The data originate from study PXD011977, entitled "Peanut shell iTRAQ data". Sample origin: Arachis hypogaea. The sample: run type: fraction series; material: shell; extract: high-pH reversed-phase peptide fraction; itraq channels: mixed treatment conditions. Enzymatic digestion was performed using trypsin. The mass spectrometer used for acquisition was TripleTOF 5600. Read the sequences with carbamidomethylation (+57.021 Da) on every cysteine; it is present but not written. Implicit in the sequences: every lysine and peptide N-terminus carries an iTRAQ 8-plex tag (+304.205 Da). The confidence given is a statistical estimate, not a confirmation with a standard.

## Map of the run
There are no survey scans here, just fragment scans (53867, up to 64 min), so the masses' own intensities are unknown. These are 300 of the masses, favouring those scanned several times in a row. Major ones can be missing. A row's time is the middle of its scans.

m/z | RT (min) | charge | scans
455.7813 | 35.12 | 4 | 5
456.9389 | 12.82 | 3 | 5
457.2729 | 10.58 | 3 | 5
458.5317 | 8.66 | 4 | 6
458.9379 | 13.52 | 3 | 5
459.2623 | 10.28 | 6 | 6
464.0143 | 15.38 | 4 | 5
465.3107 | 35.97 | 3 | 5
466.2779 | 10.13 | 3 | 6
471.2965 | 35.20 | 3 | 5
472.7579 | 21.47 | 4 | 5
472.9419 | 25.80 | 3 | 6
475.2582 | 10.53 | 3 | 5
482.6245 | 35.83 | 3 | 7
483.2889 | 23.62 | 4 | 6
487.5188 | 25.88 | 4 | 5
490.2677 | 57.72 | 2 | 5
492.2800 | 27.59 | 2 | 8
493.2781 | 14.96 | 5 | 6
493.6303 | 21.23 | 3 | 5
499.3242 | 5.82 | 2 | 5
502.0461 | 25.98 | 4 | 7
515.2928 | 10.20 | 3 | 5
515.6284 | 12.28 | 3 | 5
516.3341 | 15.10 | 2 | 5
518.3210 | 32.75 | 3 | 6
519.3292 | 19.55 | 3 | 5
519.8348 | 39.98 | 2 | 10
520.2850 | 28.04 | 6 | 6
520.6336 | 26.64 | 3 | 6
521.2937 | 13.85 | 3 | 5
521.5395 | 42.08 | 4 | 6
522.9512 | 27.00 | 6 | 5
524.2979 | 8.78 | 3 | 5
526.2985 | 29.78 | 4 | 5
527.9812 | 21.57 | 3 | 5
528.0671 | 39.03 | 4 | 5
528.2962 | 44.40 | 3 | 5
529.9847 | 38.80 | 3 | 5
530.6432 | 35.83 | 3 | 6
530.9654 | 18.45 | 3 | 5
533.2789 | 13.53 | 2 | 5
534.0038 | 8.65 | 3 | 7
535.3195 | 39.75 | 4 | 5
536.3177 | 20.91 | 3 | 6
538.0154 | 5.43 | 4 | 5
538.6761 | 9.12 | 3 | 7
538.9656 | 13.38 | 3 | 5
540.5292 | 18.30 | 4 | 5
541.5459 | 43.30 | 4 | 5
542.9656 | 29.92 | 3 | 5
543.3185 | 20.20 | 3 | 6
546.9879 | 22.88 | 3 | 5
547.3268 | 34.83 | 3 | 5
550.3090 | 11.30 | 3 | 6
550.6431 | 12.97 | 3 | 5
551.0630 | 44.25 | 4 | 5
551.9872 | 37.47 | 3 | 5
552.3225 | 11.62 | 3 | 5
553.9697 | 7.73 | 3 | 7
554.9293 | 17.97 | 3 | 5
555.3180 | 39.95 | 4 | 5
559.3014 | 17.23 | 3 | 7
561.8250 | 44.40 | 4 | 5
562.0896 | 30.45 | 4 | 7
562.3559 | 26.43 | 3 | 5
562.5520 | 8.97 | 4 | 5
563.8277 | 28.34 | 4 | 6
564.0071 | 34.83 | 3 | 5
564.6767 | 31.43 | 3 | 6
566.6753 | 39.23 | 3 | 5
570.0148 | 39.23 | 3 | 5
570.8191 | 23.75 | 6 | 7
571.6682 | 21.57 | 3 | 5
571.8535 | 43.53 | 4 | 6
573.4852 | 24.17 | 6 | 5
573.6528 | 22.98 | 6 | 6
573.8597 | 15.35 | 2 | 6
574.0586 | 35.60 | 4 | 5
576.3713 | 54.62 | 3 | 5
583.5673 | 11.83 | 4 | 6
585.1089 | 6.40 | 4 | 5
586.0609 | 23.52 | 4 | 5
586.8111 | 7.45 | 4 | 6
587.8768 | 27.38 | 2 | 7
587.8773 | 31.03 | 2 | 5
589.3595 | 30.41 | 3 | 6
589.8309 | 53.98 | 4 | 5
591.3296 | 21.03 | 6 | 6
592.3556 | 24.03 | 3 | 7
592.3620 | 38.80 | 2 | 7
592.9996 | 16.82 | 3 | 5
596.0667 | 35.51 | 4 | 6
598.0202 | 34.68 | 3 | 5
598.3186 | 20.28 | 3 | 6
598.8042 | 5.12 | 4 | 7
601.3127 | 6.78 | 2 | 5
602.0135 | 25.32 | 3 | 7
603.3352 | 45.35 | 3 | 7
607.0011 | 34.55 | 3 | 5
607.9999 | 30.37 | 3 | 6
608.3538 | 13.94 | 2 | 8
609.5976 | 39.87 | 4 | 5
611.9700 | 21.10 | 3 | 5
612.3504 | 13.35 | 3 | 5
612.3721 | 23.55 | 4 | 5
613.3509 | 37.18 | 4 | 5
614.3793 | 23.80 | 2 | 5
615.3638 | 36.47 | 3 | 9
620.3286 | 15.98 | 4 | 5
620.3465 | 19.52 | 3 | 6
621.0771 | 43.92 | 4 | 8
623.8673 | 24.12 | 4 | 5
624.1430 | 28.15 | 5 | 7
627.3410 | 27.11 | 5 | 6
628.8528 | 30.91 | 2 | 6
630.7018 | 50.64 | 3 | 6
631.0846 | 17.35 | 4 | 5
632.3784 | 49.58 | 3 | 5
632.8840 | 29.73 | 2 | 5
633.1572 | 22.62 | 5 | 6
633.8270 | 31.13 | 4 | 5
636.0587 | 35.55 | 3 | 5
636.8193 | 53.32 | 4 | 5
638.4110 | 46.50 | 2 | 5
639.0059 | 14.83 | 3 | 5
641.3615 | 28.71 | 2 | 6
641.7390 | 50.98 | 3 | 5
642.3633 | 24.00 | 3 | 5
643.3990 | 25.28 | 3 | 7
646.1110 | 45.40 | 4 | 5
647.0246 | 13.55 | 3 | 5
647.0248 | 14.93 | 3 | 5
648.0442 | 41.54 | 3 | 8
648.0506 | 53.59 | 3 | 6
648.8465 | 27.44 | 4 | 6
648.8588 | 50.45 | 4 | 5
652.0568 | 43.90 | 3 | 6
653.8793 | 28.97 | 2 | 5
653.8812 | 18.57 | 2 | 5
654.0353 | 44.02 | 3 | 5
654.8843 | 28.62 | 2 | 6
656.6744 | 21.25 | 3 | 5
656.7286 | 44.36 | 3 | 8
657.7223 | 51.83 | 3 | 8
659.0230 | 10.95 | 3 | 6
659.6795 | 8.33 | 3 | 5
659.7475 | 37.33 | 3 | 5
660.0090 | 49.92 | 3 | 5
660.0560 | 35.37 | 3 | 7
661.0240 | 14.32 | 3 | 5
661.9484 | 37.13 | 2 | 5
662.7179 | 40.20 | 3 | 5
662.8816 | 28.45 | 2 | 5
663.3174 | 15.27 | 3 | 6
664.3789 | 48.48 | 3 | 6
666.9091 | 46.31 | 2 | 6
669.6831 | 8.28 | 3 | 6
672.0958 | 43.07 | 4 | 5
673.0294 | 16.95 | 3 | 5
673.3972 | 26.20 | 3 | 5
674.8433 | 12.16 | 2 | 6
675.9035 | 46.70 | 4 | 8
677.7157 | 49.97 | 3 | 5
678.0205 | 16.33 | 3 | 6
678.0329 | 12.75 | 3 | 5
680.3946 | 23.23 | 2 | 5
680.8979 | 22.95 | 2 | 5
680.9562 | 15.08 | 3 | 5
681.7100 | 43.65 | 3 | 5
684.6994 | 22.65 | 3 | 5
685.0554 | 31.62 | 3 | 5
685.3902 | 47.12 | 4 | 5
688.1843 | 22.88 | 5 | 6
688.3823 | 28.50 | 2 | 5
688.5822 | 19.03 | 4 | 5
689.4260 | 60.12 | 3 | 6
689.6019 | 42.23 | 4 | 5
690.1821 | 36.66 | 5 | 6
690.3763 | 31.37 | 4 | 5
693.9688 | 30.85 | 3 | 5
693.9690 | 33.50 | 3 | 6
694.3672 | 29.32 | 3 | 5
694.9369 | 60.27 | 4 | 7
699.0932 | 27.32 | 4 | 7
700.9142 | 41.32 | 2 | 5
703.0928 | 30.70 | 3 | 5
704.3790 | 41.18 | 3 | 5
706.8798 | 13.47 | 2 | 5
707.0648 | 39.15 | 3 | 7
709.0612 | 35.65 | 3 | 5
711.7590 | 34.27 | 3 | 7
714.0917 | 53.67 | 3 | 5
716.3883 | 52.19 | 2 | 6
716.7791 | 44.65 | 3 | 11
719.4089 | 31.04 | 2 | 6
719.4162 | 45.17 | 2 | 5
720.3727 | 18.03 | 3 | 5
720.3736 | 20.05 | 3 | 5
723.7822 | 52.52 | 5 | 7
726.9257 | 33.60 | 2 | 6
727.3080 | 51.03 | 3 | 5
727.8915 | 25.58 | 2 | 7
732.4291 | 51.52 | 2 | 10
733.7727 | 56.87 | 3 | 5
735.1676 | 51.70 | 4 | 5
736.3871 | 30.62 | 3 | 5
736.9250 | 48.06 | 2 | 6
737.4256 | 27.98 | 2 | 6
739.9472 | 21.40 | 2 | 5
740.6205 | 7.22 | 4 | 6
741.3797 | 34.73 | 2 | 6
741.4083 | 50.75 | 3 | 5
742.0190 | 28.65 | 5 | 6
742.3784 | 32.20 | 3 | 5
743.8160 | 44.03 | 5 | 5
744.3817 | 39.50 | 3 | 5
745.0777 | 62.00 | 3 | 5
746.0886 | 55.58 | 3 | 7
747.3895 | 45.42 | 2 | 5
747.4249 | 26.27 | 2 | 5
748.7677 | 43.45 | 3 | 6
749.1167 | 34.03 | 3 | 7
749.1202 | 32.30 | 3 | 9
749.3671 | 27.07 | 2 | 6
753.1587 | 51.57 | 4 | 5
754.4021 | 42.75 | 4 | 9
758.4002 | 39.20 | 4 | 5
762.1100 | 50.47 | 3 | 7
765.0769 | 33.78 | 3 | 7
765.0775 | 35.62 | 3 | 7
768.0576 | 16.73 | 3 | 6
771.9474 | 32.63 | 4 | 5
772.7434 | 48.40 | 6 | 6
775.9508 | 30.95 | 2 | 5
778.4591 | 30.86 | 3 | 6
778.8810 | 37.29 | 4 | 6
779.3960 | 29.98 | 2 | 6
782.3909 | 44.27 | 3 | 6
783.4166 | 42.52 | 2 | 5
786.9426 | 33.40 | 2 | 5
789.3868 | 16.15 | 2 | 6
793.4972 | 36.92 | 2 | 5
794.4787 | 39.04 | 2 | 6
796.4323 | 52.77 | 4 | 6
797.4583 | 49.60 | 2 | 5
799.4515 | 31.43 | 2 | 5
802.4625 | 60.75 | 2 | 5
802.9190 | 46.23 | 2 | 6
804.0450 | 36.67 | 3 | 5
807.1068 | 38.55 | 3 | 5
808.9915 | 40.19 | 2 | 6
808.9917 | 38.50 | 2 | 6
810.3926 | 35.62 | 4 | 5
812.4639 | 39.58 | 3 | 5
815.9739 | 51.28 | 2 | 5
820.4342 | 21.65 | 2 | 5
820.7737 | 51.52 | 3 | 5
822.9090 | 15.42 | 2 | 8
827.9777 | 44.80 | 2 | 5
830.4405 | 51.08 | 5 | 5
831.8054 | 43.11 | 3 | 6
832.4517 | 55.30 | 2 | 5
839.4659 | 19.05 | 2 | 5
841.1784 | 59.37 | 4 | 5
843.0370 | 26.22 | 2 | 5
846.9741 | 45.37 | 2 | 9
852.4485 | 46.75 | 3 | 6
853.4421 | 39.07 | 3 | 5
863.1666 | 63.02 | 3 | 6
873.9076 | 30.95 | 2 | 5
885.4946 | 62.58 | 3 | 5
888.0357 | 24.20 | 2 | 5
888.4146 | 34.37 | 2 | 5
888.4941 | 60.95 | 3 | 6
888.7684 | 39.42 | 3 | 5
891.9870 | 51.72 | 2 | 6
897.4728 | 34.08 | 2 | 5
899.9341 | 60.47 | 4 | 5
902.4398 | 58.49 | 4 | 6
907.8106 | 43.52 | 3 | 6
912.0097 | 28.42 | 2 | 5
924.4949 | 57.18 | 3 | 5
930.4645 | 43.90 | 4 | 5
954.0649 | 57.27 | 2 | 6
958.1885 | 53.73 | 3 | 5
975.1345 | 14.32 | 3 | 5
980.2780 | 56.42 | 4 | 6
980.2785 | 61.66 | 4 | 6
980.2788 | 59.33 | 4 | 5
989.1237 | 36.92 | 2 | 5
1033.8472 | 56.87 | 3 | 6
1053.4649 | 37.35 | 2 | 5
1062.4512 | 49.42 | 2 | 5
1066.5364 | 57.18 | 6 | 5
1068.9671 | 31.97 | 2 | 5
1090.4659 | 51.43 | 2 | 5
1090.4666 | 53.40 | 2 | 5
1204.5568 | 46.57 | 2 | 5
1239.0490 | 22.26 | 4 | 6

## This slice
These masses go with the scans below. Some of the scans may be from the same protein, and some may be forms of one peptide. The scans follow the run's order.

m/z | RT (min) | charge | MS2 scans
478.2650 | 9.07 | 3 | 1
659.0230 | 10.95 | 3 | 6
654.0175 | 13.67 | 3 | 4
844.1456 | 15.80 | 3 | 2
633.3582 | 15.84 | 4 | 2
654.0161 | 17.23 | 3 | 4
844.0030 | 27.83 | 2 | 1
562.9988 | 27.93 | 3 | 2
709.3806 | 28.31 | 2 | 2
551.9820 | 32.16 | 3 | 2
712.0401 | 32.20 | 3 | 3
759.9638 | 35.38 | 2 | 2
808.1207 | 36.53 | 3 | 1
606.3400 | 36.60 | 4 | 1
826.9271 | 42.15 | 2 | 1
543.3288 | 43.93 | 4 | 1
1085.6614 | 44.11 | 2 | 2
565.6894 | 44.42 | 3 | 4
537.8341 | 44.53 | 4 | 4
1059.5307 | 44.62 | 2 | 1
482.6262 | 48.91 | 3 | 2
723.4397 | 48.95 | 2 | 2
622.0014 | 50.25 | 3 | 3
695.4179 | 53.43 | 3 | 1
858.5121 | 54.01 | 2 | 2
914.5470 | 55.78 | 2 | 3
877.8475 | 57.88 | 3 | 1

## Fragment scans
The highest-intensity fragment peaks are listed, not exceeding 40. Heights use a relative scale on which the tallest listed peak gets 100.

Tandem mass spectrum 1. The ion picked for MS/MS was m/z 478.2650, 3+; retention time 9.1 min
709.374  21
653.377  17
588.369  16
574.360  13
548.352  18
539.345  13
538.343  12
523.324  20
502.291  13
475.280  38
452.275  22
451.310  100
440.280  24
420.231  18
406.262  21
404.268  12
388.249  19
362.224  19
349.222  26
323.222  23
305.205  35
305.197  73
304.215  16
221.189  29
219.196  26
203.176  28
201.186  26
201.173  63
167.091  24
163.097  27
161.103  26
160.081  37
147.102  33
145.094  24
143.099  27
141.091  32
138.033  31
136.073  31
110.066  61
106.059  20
Top candidate: FAADAN(deam)SK (high); else FAADANSK selected as M+1 (very low)
Either deamidation, or the instrument picked a heavier isotope.
Matched peaks, taking the likeliest candidate: 451.310 -> y1, 538.343 -> y2, 653.377 -> y3, 420.231 -> y5++, 452.275 -> b1, 523.324 -> b2, 709.374 -> b4

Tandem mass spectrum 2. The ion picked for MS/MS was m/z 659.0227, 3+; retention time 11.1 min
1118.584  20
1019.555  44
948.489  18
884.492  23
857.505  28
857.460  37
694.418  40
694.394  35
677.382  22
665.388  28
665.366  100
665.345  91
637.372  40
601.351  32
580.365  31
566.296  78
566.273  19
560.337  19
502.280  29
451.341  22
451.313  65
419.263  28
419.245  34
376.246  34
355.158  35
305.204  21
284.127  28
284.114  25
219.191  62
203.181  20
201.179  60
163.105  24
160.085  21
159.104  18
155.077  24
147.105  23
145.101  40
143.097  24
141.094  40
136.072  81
Top candidate: NM(ox)VPGEAVYNEK (very high)
Matched peaks: 451.313 -> y1, 580.365 -> y2, 694.394 -> y3, 857.460 -> y4, 419.263 -> b1, 566.296 -> b2, 665.366 -> b3, 948.489 -> b6, 1118.584 -> b8, 677.382 -> y3-NH3, 637.372 -> a3, 284.127 -> internal PGE

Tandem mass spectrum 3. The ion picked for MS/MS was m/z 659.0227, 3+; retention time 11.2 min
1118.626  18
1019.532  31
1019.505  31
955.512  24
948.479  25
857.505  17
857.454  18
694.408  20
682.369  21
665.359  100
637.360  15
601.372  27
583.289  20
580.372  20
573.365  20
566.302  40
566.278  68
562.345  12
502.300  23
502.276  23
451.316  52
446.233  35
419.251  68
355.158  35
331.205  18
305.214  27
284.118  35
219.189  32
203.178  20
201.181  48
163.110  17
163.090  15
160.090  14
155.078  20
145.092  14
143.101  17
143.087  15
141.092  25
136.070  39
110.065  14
Same precursor as scan 2 and at about the same time. Recurring here: that scan's b2, b3, b6, y1, y2, y3 and y4.
Top candidate: NM(ox)VPGEAVYNEK (very high)
Matched peaks: 451.316 -> y1, 580.372 -> y2, 694.408 -> y3, 857.454 -> y4, 419.251 -> b1, 566.302 -> b2, 665.359 -> b3, 948.479 -> b6, 1019.505 -> b7, 562.345 -> y2-H2O, 955.512 -> b7-CH4SO, 637.360 -> a3, 355.158 -> internal PGEA, 305.214 -> tag ion

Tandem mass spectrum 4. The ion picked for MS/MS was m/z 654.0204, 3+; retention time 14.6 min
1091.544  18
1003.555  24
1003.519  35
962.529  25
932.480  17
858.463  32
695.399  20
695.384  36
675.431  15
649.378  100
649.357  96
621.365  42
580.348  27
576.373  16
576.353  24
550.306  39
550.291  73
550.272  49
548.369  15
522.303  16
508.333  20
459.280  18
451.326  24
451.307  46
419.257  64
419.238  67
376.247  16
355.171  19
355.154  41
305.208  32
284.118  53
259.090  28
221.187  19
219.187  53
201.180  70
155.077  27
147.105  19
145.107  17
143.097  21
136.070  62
Top candidate: NMVPGEAVYN(deam)EK (high)
Matched peaks: 451.326 -> y1, 695.384 -> y3, 858.463 -> y4, 419.257 -> b1, 550.291 -> b2, 649.357 -> b3, 932.480 -> b6, 1003.519 -> b7, 522.303 -> a2, 621.365 -> a3

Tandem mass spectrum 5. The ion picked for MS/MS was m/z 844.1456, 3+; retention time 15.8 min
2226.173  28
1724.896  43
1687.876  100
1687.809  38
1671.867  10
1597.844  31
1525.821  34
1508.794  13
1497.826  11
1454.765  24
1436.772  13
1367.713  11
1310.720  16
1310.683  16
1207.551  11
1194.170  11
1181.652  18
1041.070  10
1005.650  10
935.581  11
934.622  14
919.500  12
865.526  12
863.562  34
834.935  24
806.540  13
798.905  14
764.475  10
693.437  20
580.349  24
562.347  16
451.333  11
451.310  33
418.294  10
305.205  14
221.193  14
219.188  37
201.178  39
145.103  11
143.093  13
Top candidate: KEEGEEGSAAAGLLEK (very high)
Matched peaks: 451.310 -> y1, 693.437 -> y3, 806.540 -> y4, 863.562 -> y5, 1181.652 -> b5, 1310.720 -> b6, 1367.713 -> b7, 1454.765 -> b8, 1525.821 -> b9, 798.905 -> b10++, 1724.896 -> b12, 919.500 -> b13++, 562.347 -> y2-H2O, 1436.772 -> b8-H2O, 1508.794 -> b9-NH3

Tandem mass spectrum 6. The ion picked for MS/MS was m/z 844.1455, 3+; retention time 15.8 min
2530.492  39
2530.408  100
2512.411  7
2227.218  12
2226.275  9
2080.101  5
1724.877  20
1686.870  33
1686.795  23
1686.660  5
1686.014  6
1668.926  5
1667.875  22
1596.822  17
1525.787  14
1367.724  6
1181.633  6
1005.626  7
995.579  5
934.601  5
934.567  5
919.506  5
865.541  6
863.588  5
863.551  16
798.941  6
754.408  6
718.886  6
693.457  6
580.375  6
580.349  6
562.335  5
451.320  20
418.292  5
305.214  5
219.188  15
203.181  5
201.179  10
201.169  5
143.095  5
Same precursor as scan 5 and at about the same time. Recurring here: that scan's b7, b12, b13++, y1 and y5.
Top candidate: KEEGEEGSAAAGLLEK (very high)
Matched peaks: 451.320 -> y1, 693.457 -> y3, 863.551 -> y5, 934.601 -> y6, 1005.626 -> y7, 995.579 -> b3, 1367.724 -> b7, 1525.787 -> b9, 1596.822 -> b10, 1667.875 -> b11, 1724.877 -> b12, 919.506 -> b13++, 2080.101 -> b15, 718.886 -> b8-H2O++, 754.408 -> b9-H2O++, 2530.408 -> prec, 305.214 -> tag ion

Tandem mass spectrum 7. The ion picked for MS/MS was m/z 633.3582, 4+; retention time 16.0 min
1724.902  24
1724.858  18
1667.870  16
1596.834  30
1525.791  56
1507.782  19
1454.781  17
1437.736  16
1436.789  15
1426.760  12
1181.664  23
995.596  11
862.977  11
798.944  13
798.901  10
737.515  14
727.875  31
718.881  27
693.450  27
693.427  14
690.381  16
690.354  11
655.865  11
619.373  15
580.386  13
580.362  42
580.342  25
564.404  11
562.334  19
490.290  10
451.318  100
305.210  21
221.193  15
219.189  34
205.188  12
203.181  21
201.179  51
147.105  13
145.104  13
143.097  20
Same neutral mass as scan 6, in a different charge state and at about the same time. Recurring here: that scan's b3, b9, b10, b11, b12, y1 and y3.
Top candidate: KEEGEEGSAAAGLLEK (very high)
Matched peaks: 451.318 -> y1, 580.362 -> y2, 693.450 -> y3, 737.515 -> b1, 995.596 -> b3, 1181.664 -> b5, 655.865 -> b6++, 1454.781 -> b8, 727.875 -> b8++, 1525.791 -> b9, 1596.834 -> b10, 1667.870 -> b11, 1724.902 -> b12, 1437.736 -> b8-NH3, 718.881 -> b8-H2O++, 1507.782 -> b9-H2O, 1426.760 -> a8

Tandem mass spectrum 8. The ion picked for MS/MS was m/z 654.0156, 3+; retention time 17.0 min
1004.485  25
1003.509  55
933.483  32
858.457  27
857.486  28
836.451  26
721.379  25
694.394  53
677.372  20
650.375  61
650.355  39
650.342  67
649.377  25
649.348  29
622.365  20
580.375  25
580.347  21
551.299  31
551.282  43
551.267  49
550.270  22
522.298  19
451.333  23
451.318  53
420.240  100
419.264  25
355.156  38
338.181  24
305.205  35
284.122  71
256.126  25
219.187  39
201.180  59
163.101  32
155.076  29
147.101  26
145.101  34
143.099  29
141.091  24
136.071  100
Against scan 2, this peptide measures about 15.02 Da lighter. Recurring here: that scan's y1 and y3. Moved by the same mass: that scan's b2 to 551.282, b3 to 650.342, b6 to 933.483.
Top candidate: N(deam)MVPGEAVYNEK (very high)
Matched peaks: 451.318 -> y1, 694.394 -> y3, 420.240 -> b1, 551.282 -> b2, 650.342 -> b3, 933.483 -> b6, 1004.485 -> b7, 677.372 -> y3-NH3, 622.365 -> a3, 284.122 -> internal PGE

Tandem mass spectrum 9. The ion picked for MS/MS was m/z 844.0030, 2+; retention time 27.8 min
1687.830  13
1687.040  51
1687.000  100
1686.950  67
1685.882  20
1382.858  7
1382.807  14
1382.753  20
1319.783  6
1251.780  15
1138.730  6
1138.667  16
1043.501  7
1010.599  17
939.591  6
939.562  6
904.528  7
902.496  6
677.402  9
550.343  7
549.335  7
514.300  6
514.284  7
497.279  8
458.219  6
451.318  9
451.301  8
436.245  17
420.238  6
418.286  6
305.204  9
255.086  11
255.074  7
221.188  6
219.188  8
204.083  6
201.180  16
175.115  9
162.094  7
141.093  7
Top candidate: MIQAGVVVAPIER (very high)
Matched peaks: 514.300 -> y4, 939.562 -> y9, 1010.599 -> y10, 1138.667 -> y11, 436.245 -> b1, 549.335 -> b2, 677.402 -> b3, 904.528 -> b6, 497.279 -> y4-NH3, 1687.000 -> prec

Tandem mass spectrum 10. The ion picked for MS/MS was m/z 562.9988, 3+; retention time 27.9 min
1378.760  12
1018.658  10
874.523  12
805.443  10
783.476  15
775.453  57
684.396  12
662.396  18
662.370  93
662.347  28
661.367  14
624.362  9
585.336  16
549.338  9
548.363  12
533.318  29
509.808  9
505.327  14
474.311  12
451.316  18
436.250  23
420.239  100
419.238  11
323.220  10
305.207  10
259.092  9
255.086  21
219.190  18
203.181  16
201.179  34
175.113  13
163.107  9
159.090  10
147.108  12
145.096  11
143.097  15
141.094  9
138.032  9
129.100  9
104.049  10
Top candidate: MIQAGVVVAPIER (high)
Matched peaks: 585.336 -> y5, 684.396 -> y6, 783.476 -> y7, 436.250 -> b1, 549.338 -> b2, 805.443 -> b5

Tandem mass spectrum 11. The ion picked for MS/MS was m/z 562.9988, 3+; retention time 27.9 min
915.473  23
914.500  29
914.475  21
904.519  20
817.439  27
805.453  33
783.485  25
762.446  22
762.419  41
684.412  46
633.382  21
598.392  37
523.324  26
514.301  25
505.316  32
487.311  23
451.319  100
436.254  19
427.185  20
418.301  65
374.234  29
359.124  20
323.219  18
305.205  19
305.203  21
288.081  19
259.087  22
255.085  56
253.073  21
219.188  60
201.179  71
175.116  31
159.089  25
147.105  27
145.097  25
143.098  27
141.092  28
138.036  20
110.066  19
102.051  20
Same precursor as scan 10 and at about the same time. The peaks in common include that scan's b1, b5, y6 and y7.
Top candidate: MIQAGVVVAPIER (very high)
Matched peaks: 175.116 -> y1, 514.301 -> y4, 684.412 -> y6, 783.485 -> y7, 436.254 -> b1, 805.453 -> b5, 904.519 -> b6

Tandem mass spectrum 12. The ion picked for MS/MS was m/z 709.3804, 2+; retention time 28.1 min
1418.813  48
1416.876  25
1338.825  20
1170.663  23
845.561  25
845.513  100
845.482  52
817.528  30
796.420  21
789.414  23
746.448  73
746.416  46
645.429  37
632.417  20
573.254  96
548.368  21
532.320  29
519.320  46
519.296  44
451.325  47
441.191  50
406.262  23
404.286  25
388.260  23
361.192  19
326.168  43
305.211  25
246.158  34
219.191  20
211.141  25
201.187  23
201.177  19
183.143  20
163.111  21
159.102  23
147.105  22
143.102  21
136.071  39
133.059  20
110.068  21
Top candidate: VDLNVPLDDN (very high)
Matched peaks: 133.059 -> y1, 573.254 -> y5, 404.286 -> b1, 519.320 -> b2, 746.448 -> b4, 845.513 -> b5, 1170.663 -> b8

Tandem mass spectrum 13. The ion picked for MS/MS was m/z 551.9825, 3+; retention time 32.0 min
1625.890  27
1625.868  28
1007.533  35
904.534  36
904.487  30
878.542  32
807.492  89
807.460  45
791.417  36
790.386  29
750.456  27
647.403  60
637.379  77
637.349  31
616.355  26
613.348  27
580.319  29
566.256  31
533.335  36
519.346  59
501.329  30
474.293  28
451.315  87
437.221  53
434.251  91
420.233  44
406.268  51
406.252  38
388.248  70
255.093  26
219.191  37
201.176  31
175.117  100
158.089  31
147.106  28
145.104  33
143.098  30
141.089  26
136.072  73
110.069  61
Top candidate: TIQEAGLYSVLR (moderate)
Matched peaks: 175.117 -> y1, 637.379 -> y5, 750.456 -> y6, 807.460 -> y7, 1007.533 -> y9, 406.268 -> b1, 519.346 -> b2, 647.403 -> b3, 904.487 -> b6, 158.089 -> y1-NH3, 501.329 -> b2-H2O

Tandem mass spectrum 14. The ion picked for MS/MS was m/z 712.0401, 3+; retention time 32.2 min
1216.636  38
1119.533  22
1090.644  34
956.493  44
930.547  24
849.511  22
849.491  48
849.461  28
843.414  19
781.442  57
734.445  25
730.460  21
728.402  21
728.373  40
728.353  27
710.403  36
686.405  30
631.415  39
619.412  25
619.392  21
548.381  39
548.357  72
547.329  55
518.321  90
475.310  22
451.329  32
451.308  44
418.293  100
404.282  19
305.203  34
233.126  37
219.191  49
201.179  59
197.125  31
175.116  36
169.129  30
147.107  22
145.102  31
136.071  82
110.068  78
Top candidate: LEYAHPYLDGVYYAR (high)
Matched peaks: 175.116 -> y1, 728.373 -> y6, 843.414 -> y7, 956.493 -> y8, 1119.533 -> y9, 418.293 -> b1, 547.329 -> b2, 710.403 -> b3, 781.442 -> b4

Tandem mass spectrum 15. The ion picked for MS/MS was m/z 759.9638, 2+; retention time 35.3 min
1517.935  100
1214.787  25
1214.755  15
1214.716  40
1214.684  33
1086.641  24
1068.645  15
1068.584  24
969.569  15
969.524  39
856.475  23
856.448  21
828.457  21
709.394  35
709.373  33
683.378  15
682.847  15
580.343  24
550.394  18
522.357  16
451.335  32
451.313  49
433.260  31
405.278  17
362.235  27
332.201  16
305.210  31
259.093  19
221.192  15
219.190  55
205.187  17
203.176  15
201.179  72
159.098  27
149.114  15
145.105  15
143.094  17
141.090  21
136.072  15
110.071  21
Top candidate: GAFEFLVK (very high)
Matched peaks: 451.313 -> y1, 550.394 -> y2, 1086.641 -> y6, 362.235 -> b1, 433.260 -> b2, 580.343 -> b3, 709.373 -> b4, 856.448 -> b5, 969.524 -> b6, 1068.584 -> b7, 1068.645 -> y6-H2O, 405.278 -> a2, 305.210 -> tag ion

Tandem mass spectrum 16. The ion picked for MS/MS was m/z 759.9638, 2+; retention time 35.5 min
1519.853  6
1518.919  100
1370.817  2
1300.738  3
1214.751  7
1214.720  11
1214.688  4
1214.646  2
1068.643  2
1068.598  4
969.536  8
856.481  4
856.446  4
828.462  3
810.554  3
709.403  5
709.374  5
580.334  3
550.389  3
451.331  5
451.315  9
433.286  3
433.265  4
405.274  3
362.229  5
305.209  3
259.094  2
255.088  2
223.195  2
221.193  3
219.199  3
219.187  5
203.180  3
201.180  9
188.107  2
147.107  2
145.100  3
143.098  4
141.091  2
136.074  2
Same precursor as scan 15 and at about the same time. Shared peaks include scan 15's b2, b3, b4, b5, b6, b7, y1 and y2.
Top candidate: GAFEFLVK (very high)
Matched peaks: 451.315 -> y1, 550.389 -> y2, 810.554 -> y4, 362.229 -> b1, 433.265 -> b2, 580.334 -> b3, 709.374 -> b4, 856.446 -> b5, 969.536 -> b6, 1068.598 -> b7, 1068.643 -> y6-H2O, 405.274 -> a2, 305.209 -> tag ion

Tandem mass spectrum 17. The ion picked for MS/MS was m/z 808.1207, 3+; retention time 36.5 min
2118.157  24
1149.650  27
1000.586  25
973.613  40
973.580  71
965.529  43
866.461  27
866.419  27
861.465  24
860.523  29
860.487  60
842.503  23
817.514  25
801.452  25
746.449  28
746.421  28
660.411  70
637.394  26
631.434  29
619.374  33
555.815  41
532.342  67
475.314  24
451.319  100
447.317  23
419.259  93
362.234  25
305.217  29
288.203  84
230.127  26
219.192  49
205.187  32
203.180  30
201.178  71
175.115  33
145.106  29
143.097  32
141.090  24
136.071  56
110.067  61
Top candidate: GIGVDNLHYLNDGLWK (very high)
Matched peaks: 451.319 -> y1, 637.394 -> y2, 1149.650 -> y7, 362.234 -> b1, 475.314 -> b2, 532.342 -> b3, 746.449 -> b5, 860.487 -> b6, 973.580 -> b7, 555.815 -> b8++, 447.317 -> a2

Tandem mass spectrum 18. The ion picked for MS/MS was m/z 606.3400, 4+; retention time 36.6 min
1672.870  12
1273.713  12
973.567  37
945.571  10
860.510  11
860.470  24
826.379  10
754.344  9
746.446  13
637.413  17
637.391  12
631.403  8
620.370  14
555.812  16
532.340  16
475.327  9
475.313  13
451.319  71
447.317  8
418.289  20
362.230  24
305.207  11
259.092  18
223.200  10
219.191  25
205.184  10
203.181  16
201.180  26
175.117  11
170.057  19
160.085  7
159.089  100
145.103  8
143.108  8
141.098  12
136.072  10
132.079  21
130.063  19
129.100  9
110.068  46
Same neutral mass as scan 17, in a different charge state and at about the same time. The peaks in common include that scan's b2, b3, b5, b6, b7, b8++, y1 and y2.
Top candidate: GIGVDNLHYLNDGLWK (very high)
Matched peaks: 451.319 -> y1, 637.391 -> y2, 362.230 -> b1, 475.313 -> b2, 532.340 -> b3, 631.403 -> b4, 746.446 -> b5, 860.470 -> b6, 973.567 -> b7, 555.812 -> b8++, 1672.870 -> b13, 620.370 -> y2-NH3, 447.317 -> a2, 110.068 -> H immonium, 159.089 -> W immonium

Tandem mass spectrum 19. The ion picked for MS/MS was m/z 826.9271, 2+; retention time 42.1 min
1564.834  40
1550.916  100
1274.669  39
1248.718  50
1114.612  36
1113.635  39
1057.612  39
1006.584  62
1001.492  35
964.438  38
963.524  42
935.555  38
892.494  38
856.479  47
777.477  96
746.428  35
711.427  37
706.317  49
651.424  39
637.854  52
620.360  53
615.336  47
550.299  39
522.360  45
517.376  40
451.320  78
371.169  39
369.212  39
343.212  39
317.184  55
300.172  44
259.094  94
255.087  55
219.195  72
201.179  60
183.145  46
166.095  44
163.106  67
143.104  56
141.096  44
Top candidate: not identified

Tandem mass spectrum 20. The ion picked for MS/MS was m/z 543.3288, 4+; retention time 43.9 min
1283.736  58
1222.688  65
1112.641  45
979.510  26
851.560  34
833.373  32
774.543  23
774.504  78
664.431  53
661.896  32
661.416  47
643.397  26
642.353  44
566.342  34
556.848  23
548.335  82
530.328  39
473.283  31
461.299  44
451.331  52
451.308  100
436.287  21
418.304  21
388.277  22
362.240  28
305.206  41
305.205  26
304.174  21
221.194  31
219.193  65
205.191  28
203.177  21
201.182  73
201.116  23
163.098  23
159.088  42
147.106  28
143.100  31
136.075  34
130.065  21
Top candidate: GVSLLLPTDVVIADK with a sodium ion in place of a proton (+21.982 Da); the site is not settled (high)
Matched peaks: 566.342 -> y2, 1283.736 -> y9, 642.353 -> y9++, 362.240 -> b1, 461.299 -> b2, 548.335 -> b3, 661.416 -> b4, 774.504 -> b5, 1222.688 -> b9, 530.328 -> b3-H2O, 643.397 -> b4-H2O

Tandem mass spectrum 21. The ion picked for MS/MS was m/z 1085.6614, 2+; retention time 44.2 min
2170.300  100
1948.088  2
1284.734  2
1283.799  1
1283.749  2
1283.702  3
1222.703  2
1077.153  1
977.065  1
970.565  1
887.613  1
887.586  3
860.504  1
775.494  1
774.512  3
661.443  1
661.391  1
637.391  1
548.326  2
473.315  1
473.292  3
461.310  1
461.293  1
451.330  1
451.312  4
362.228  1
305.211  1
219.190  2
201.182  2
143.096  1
Top candidate: GVSLLLPTDVVIADK, carrying a sodium ion in place of a proton (+21.982 Da) at an undetermined site (low)
Matched peaks: 451.312 -> y1, 637.391 -> y3, 1283.702 -> y9, 362.228 -> b1, 461.310 -> b2, 548.326 -> b3, 774.512 -> b5, 887.586 -> b6, 1222.703 -> b9, 1077.153 -> prec-NH3++, 2170.300 -> prec, 305.211 -> tag ion

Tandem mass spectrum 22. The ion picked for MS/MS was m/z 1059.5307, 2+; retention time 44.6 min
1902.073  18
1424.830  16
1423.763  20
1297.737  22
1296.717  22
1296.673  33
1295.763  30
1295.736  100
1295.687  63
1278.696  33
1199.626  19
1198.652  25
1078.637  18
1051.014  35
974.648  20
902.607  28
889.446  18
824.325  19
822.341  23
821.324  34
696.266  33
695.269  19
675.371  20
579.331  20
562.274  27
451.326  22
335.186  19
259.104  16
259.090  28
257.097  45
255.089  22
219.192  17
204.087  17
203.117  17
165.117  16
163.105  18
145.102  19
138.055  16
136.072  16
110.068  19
Top candidate: unknown

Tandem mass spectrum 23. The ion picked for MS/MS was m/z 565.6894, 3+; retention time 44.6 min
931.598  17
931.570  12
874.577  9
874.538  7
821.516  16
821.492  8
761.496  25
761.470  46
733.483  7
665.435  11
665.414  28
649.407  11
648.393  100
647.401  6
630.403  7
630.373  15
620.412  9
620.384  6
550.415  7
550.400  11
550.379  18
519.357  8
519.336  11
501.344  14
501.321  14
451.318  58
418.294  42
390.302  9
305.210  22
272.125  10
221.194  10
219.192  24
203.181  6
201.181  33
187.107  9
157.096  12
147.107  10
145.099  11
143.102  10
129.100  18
Top candidate: LTELLGVDVK (very high)
Matched peaks: 451.318 -> y1, 550.379 -> y2, 665.414 -> y3, 821.492 -> y5, 418.294 -> b1, 519.336 -> b2, 648.393 -> b3, 761.470 -> b4, 874.538 -> b5, 931.570 -> b6, 647.401 -> y3-H2O, 501.321 -> b2-H2O, 630.373 -> b3-H2O, 390.302 -> a1, 620.384 -> a3, 129.100 -> internal GV-CO, 157.096 -> internal GV, 272.125 -> internal GVD, 305.210 -> tag ion

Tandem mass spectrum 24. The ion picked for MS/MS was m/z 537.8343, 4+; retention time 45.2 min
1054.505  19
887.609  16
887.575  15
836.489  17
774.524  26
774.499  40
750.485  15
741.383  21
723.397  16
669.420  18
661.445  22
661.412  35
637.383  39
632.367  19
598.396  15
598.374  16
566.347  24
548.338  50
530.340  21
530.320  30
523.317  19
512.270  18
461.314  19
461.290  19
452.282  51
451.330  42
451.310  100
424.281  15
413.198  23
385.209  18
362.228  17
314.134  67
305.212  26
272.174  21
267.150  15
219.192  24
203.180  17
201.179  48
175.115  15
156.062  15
Compared with scan 20, the neutral mass is about 21.98 Da lighter. Shared peaks include that scan's b2, b3, b4, b5 and y2.
Top candidate: GVSLLLPTDVVIADK (very high)
Matched peaks: 451.310 -> y1, 566.347 -> y2, 637.383 -> y3, 362.228 -> b1, 461.290 -> b2, 548.338 -> b3, 661.412 -> b4, 774.499 -> b5, 887.575 -> b6, 523.317 -> y7-H2O++, 530.320 -> b3-H2O, 314.134 -> internal PTD, 413.198 -> internal PTDV, 512.270 -> internal PTDVV, 305.212 -> tag ion

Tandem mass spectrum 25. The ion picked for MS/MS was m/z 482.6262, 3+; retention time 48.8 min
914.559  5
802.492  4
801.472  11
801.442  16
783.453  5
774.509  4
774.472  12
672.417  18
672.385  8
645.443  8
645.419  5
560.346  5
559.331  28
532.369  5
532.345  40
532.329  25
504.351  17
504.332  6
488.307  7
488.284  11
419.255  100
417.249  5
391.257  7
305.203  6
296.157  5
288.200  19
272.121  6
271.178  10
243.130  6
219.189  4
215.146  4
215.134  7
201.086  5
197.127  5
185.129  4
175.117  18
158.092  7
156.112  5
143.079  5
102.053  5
Top candidate: NILELAAELR (very high)
Matched peaks: 175.117 -> y1, 288.200 -> y2, 417.249 -> y3, 488.284 -> y4, 559.331 -> y5, 672.417 -> y6, 801.442 -> y7, 419.255 -> b1, 532.345 -> b2, 645.419 -> b3, 774.472 -> b4, 158.092 -> y1-NH3, 271.178 -> y2-NH3, 391.257 -> a1, 504.351 -> a2, 185.129 -> internal LA, 201.086 -> internal AE

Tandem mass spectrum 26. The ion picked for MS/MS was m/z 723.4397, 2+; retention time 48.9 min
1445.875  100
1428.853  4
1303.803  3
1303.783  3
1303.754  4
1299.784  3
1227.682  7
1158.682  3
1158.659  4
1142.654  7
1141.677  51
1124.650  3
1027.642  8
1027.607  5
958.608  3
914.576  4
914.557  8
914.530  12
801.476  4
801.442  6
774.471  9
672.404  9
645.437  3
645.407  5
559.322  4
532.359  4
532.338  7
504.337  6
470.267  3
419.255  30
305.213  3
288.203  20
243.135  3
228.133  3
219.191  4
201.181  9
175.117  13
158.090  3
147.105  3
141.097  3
Same neutral mass as scan 25, at another charge and at about the same time. The peaks in common include that scan's b1, b2, b4, y1, y2, y5, y6 and y7.
Top candidate: NILELAAELR (very high)
Matched peaks: 175.117 -> y1, 288.203 -> y2, 559.322 -> y5, 672.404 -> y6, 801.442 -> y7, 914.530 -> y8, 1027.607 -> y9, 419.255 -> b1, 532.338 -> b2, 774.471 -> b4, 1158.659 -> b8, 158.090 -> y1-NH3, 470.267 -> y4-H2O, 504.337 -> a2, 305.213 -> tag ion

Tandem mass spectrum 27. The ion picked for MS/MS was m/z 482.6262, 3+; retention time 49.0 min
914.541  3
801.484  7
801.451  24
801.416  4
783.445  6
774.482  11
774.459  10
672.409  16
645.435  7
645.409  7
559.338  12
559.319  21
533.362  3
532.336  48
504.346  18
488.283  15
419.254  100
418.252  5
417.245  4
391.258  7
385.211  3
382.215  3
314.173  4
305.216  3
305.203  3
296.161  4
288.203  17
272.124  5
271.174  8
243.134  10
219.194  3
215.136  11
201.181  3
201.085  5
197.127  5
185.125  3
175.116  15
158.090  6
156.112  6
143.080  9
Same precursor as scan 25 and at about the same time. Shared peaks include scan 25's b4, y1, y2, y3, y4, y5, y6 and y7.
Top candidate: NILELAAELR (very high)
Matched peaks: 175.116 -> y1, 288.203 -> y2, 417.245 -> y3, 488.283 -> y4, 559.319 -> y5, 672.409 -> y6, 801.451 -> y7, 914.541 -> y8, 419.254 -> b1, 532.336 -> b2, 645.435 -> b3, 774.459 -> b4, 158.090 -> y1-NH3, 271.174 -> y2-NH3, 783.445 -> y7-H2O, 391.258 -> a1, 504.346 -> a2, 143.080 -> internal AA, 201.085 -> internal AE, 243.134 -> internal LE, 272.124 -> internal AAE, 296.161 -> internal ELA-H2O, 314.173 -> internal ELA

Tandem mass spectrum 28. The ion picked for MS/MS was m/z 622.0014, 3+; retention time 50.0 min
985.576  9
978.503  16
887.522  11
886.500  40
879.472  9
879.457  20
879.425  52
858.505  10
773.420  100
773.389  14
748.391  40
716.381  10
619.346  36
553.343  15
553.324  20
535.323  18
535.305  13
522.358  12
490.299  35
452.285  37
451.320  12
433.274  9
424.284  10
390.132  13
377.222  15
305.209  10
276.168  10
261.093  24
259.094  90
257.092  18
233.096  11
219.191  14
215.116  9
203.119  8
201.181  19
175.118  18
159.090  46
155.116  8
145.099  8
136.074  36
Top candidate: FTYGLVMEEITTR (very high)
Matched peaks: 175.118 -> y1, 276.168 -> y2, 490.299 -> y4, 619.346 -> y5, 748.391 -> y6, 879.425 -> y7, 978.503 -> y8, 452.285 -> b1, 553.324 -> b2, 716.381 -> b3, 773.420 -> b4, 886.500 -> b5, 985.576 -> b6, 535.323 -> b2-H2O, 424.284 -> a1, 858.505 -> a5, 233.096 -> internal ME-CO, 259.094 -> internal EE, 261.093 -> internal ME, 390.132 -> internal MEE, 136.074 -> Y immonium

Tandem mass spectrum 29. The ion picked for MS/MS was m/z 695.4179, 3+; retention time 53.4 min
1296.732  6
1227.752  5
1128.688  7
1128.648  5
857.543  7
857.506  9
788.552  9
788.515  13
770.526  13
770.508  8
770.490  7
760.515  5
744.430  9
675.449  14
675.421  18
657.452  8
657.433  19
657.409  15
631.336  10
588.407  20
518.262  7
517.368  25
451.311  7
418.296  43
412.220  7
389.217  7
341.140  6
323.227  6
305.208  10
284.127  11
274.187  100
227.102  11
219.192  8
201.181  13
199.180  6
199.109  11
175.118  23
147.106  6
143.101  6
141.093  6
Top candidate: LVASLPEGGVLLLEN(deam)VR (very high)
Matched peaks: 175.118 -> y1, 274.187 -> y2, 389.217 -> y3, 518.262 -> y4, 631.336 -> y5, 744.430 -> y6, 857.506 -> y7, 1296.732 -> y12, 418.296 -> b1, 517.368 -> b2, 588.407 -> b3, 675.421 -> b4, 788.515 -> b5, 1128.648 -> b9, 657.433 -> b4-H2O, 770.508 -> b5-H2O, 199.109 -> internal PE-CO, 227.102 -> internal PE

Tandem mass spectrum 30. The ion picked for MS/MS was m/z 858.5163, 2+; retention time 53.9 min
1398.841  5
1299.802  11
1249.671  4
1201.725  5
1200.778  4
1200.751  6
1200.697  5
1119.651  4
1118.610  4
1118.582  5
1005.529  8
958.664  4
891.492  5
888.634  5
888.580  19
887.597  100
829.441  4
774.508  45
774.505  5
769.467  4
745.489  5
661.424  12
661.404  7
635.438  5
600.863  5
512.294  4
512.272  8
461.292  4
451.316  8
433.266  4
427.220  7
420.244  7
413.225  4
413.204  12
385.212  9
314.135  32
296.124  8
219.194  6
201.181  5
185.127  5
Top candidate: GVSLLLPTDVVIAD (moderate)
Matched peaks: 829.441 -> y8, 661.424 -> b4, 774.505 -> b5, 887.597 -> b6, 1200.697 -> b9, 1299.802 -> b10, 1398.841 -> b11, 296.124 -> internal PTD-H2O, 314.135 -> internal PTD, 413.204 -> internal PTDV, 427.220 -> internal LPTD, 512.272 -> internal PTDVV

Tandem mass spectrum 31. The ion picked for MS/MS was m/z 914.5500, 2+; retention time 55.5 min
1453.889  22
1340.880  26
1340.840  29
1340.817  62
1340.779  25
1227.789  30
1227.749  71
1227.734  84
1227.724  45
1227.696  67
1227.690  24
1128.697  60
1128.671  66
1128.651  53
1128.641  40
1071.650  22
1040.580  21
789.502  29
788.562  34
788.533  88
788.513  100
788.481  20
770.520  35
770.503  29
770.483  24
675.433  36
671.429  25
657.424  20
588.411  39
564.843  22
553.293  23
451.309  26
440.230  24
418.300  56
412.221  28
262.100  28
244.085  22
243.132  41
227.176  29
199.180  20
Compared with scan 29, this peptide measures about 256.15 Da lighter. The peaks in common include scan 29's b1, b3, b4, b5 and b9. Moved by the same mass: that scan's y12 to 1040.580 (y10 here).
Top candidate: LVASLPEGGVLLLEN (very high)
Matched peaks: 262.100 -> y2, 1040.580 -> y10, 418.300 -> b1, 588.411 -> b3, 675.433 -> b4, 788.513 -> b5, 1071.650 -> b8, 1128.651 -> b9, 1227.724 -> b10, 1340.817 -> b11, 1453.889 -> b12, 657.424 -> b4-H2O, 770.503 -> b5-H2O

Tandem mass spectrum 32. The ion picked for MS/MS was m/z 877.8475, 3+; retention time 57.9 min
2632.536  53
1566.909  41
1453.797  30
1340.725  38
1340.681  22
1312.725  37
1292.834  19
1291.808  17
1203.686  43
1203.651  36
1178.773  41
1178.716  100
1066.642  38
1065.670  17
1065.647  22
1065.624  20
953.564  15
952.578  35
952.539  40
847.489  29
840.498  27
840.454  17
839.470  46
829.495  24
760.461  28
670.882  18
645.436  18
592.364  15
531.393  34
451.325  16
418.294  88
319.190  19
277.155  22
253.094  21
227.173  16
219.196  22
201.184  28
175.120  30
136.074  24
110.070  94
Top candidate: LINDSLQDHLLLLYLSSITR (very high)
Matched peaks: 175.120 -> y1, 839.470 -> y7, 952.539 -> y8, 1065.624 -> y9, 1178.716 -> y10, 1291.808 -> y11, 418.294 -> b1, 531.393 -> b2, 645.436 -> b3, 760.461 -> b4, 847.489 -> b5, 1203.651 -> b8, 1340.725 -> b9, 1453.797 -> b10, 1566.909 -> b11, 840.498 -> b12++, 1312.725 -> a9, 253.094 -> internal DH, 277.155 -> internal LY, 110.070 -> H immonium, 136.074 -> Y immonium

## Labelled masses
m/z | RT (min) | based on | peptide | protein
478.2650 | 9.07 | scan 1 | FAADAN(deam)SK | Phosphoglycerate kinase (A0A444Y0J8)
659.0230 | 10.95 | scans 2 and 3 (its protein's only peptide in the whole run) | NM(ox)VPGEAVYNEK | Mediator of RNA polymerase II transcription subunit 36a (A0A445E4F1) (rests on one peptide)
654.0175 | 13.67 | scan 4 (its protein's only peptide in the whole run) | NMVPGEAVYN(deam)EK | Mediator of RNA polymerase II transcription subunit 36a (A0A445E4F1) (rests on one peptide)
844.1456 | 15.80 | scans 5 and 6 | KEEGEEGSAAAGLLEK | RanBD1 domain-containing protein (A0A444XUA6)
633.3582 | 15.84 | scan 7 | KEEGEEGSAAAGLLEK | RanBD1 domain-containing protein (A0A444XUA6)
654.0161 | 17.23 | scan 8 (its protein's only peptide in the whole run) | N(deam)MVPGEAVYNEK | Mediator of RNA polymerase II transcription subunit 36a (A0A445E4F1) (rests on one peptide)
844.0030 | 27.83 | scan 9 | MIQAGVVVAPIER | Uncharacterized protein (A0A444Y8H9)
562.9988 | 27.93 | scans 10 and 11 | MIQAGVVVAPIER | Uncharacterized protein (A0A444Y8H9)
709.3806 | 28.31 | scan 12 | VDLNVPLDDN | Phosphoglycerate kinase (A0A444Y0J8)
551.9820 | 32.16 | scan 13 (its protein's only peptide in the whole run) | TIQEAGLYSVLR (uncertain) | Beta-galactosidase (A0A445BCW3), if the peptide is right (rests on one peptide)
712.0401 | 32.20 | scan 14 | LEYAHPYLDGVYYAR | Uncharacterized protein (A0A444Y8H9)
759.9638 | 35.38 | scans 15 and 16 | GAFEFLVK | FAD-binding FR-type domain-containing protein (A0A445BET8)
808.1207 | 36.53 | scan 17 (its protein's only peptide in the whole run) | GIGVDNLHYLNDGLWK | PUA domain-containing protein (A0A445CB39) (rests on one peptide)
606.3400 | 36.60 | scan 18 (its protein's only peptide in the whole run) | GIGVDNLHYLNDGLWK | PUA domain-containing protein (A0A445CB39) (rests on one peptide)
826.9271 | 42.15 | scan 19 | unknown | -
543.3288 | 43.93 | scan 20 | GVSLLLPTDVVIADK with a sodium ion in place of a proton (+21.982 Da); the site is not settled | Phosphoglycerate kinase (A0A444Y0J8)
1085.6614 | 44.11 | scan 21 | GVSLLLPTDVVIADK with a sodium ion in place of a proton (+21.982 Da) (unlocalised) (only a guess) | Phosphoglycerate kinase (A0A444Y0J8), if the peptide is right
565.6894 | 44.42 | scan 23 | LTELLGVDVK | Phosphoglycerate kinase (A0A444Y0J8)
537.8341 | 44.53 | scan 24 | GVSLLLPTDVVIADK | Phosphoglycerate kinase (A0A444Y0J8)
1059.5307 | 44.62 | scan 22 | unknown | -
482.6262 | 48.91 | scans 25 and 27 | NILELAAELR | Uncharacterized protein (A0A444Y8H9)
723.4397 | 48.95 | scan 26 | NILELAAELR | Uncharacterized protein (A0A444Y8H9)
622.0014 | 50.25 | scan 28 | FTYGLVMEEITTR | Uncharacterized protein (A0A444Y8H9)
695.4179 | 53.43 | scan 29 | LVASLPEGGVLLLEN(deam)VR | Phosphoglycerate kinase (A0A444Y0J8)
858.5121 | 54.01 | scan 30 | GVSLLLPTDVVIAD (uncertain) | Phosphoglycerate kinase (A0A444Y0J8), if the peptide is right
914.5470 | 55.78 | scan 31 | LVASLPEGGVLLLEN | Phosphoglycerate kinase (A0A444Y0J8)
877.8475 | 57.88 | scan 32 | LINDSLQDHLLLLYLSSITR | Eukaryotic translation initiation factor 3 subunit F (A0A444X2Q0)

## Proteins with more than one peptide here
- Scans 1, 12, 20, 23, 24, 29 and 31: 6 peptides of Phosphoglycerate kinase (Ahy_B08g090732, A0A444Y0J8). These scans cover residues 24-33, 84-93, 106-122 and 262-284 of its 428 residues. Scans 21 and 30 may belong here too.
- Scans 9, 10, 11, 14, 25, 26, 27 and 28: 4 peptides of Uncharacterized protein (Ahy_B08g094224, A0A444Y8H9). These scans cover residues 48-60, 938-952, 1003-1015 and 1160-1169 of its 1308 residues.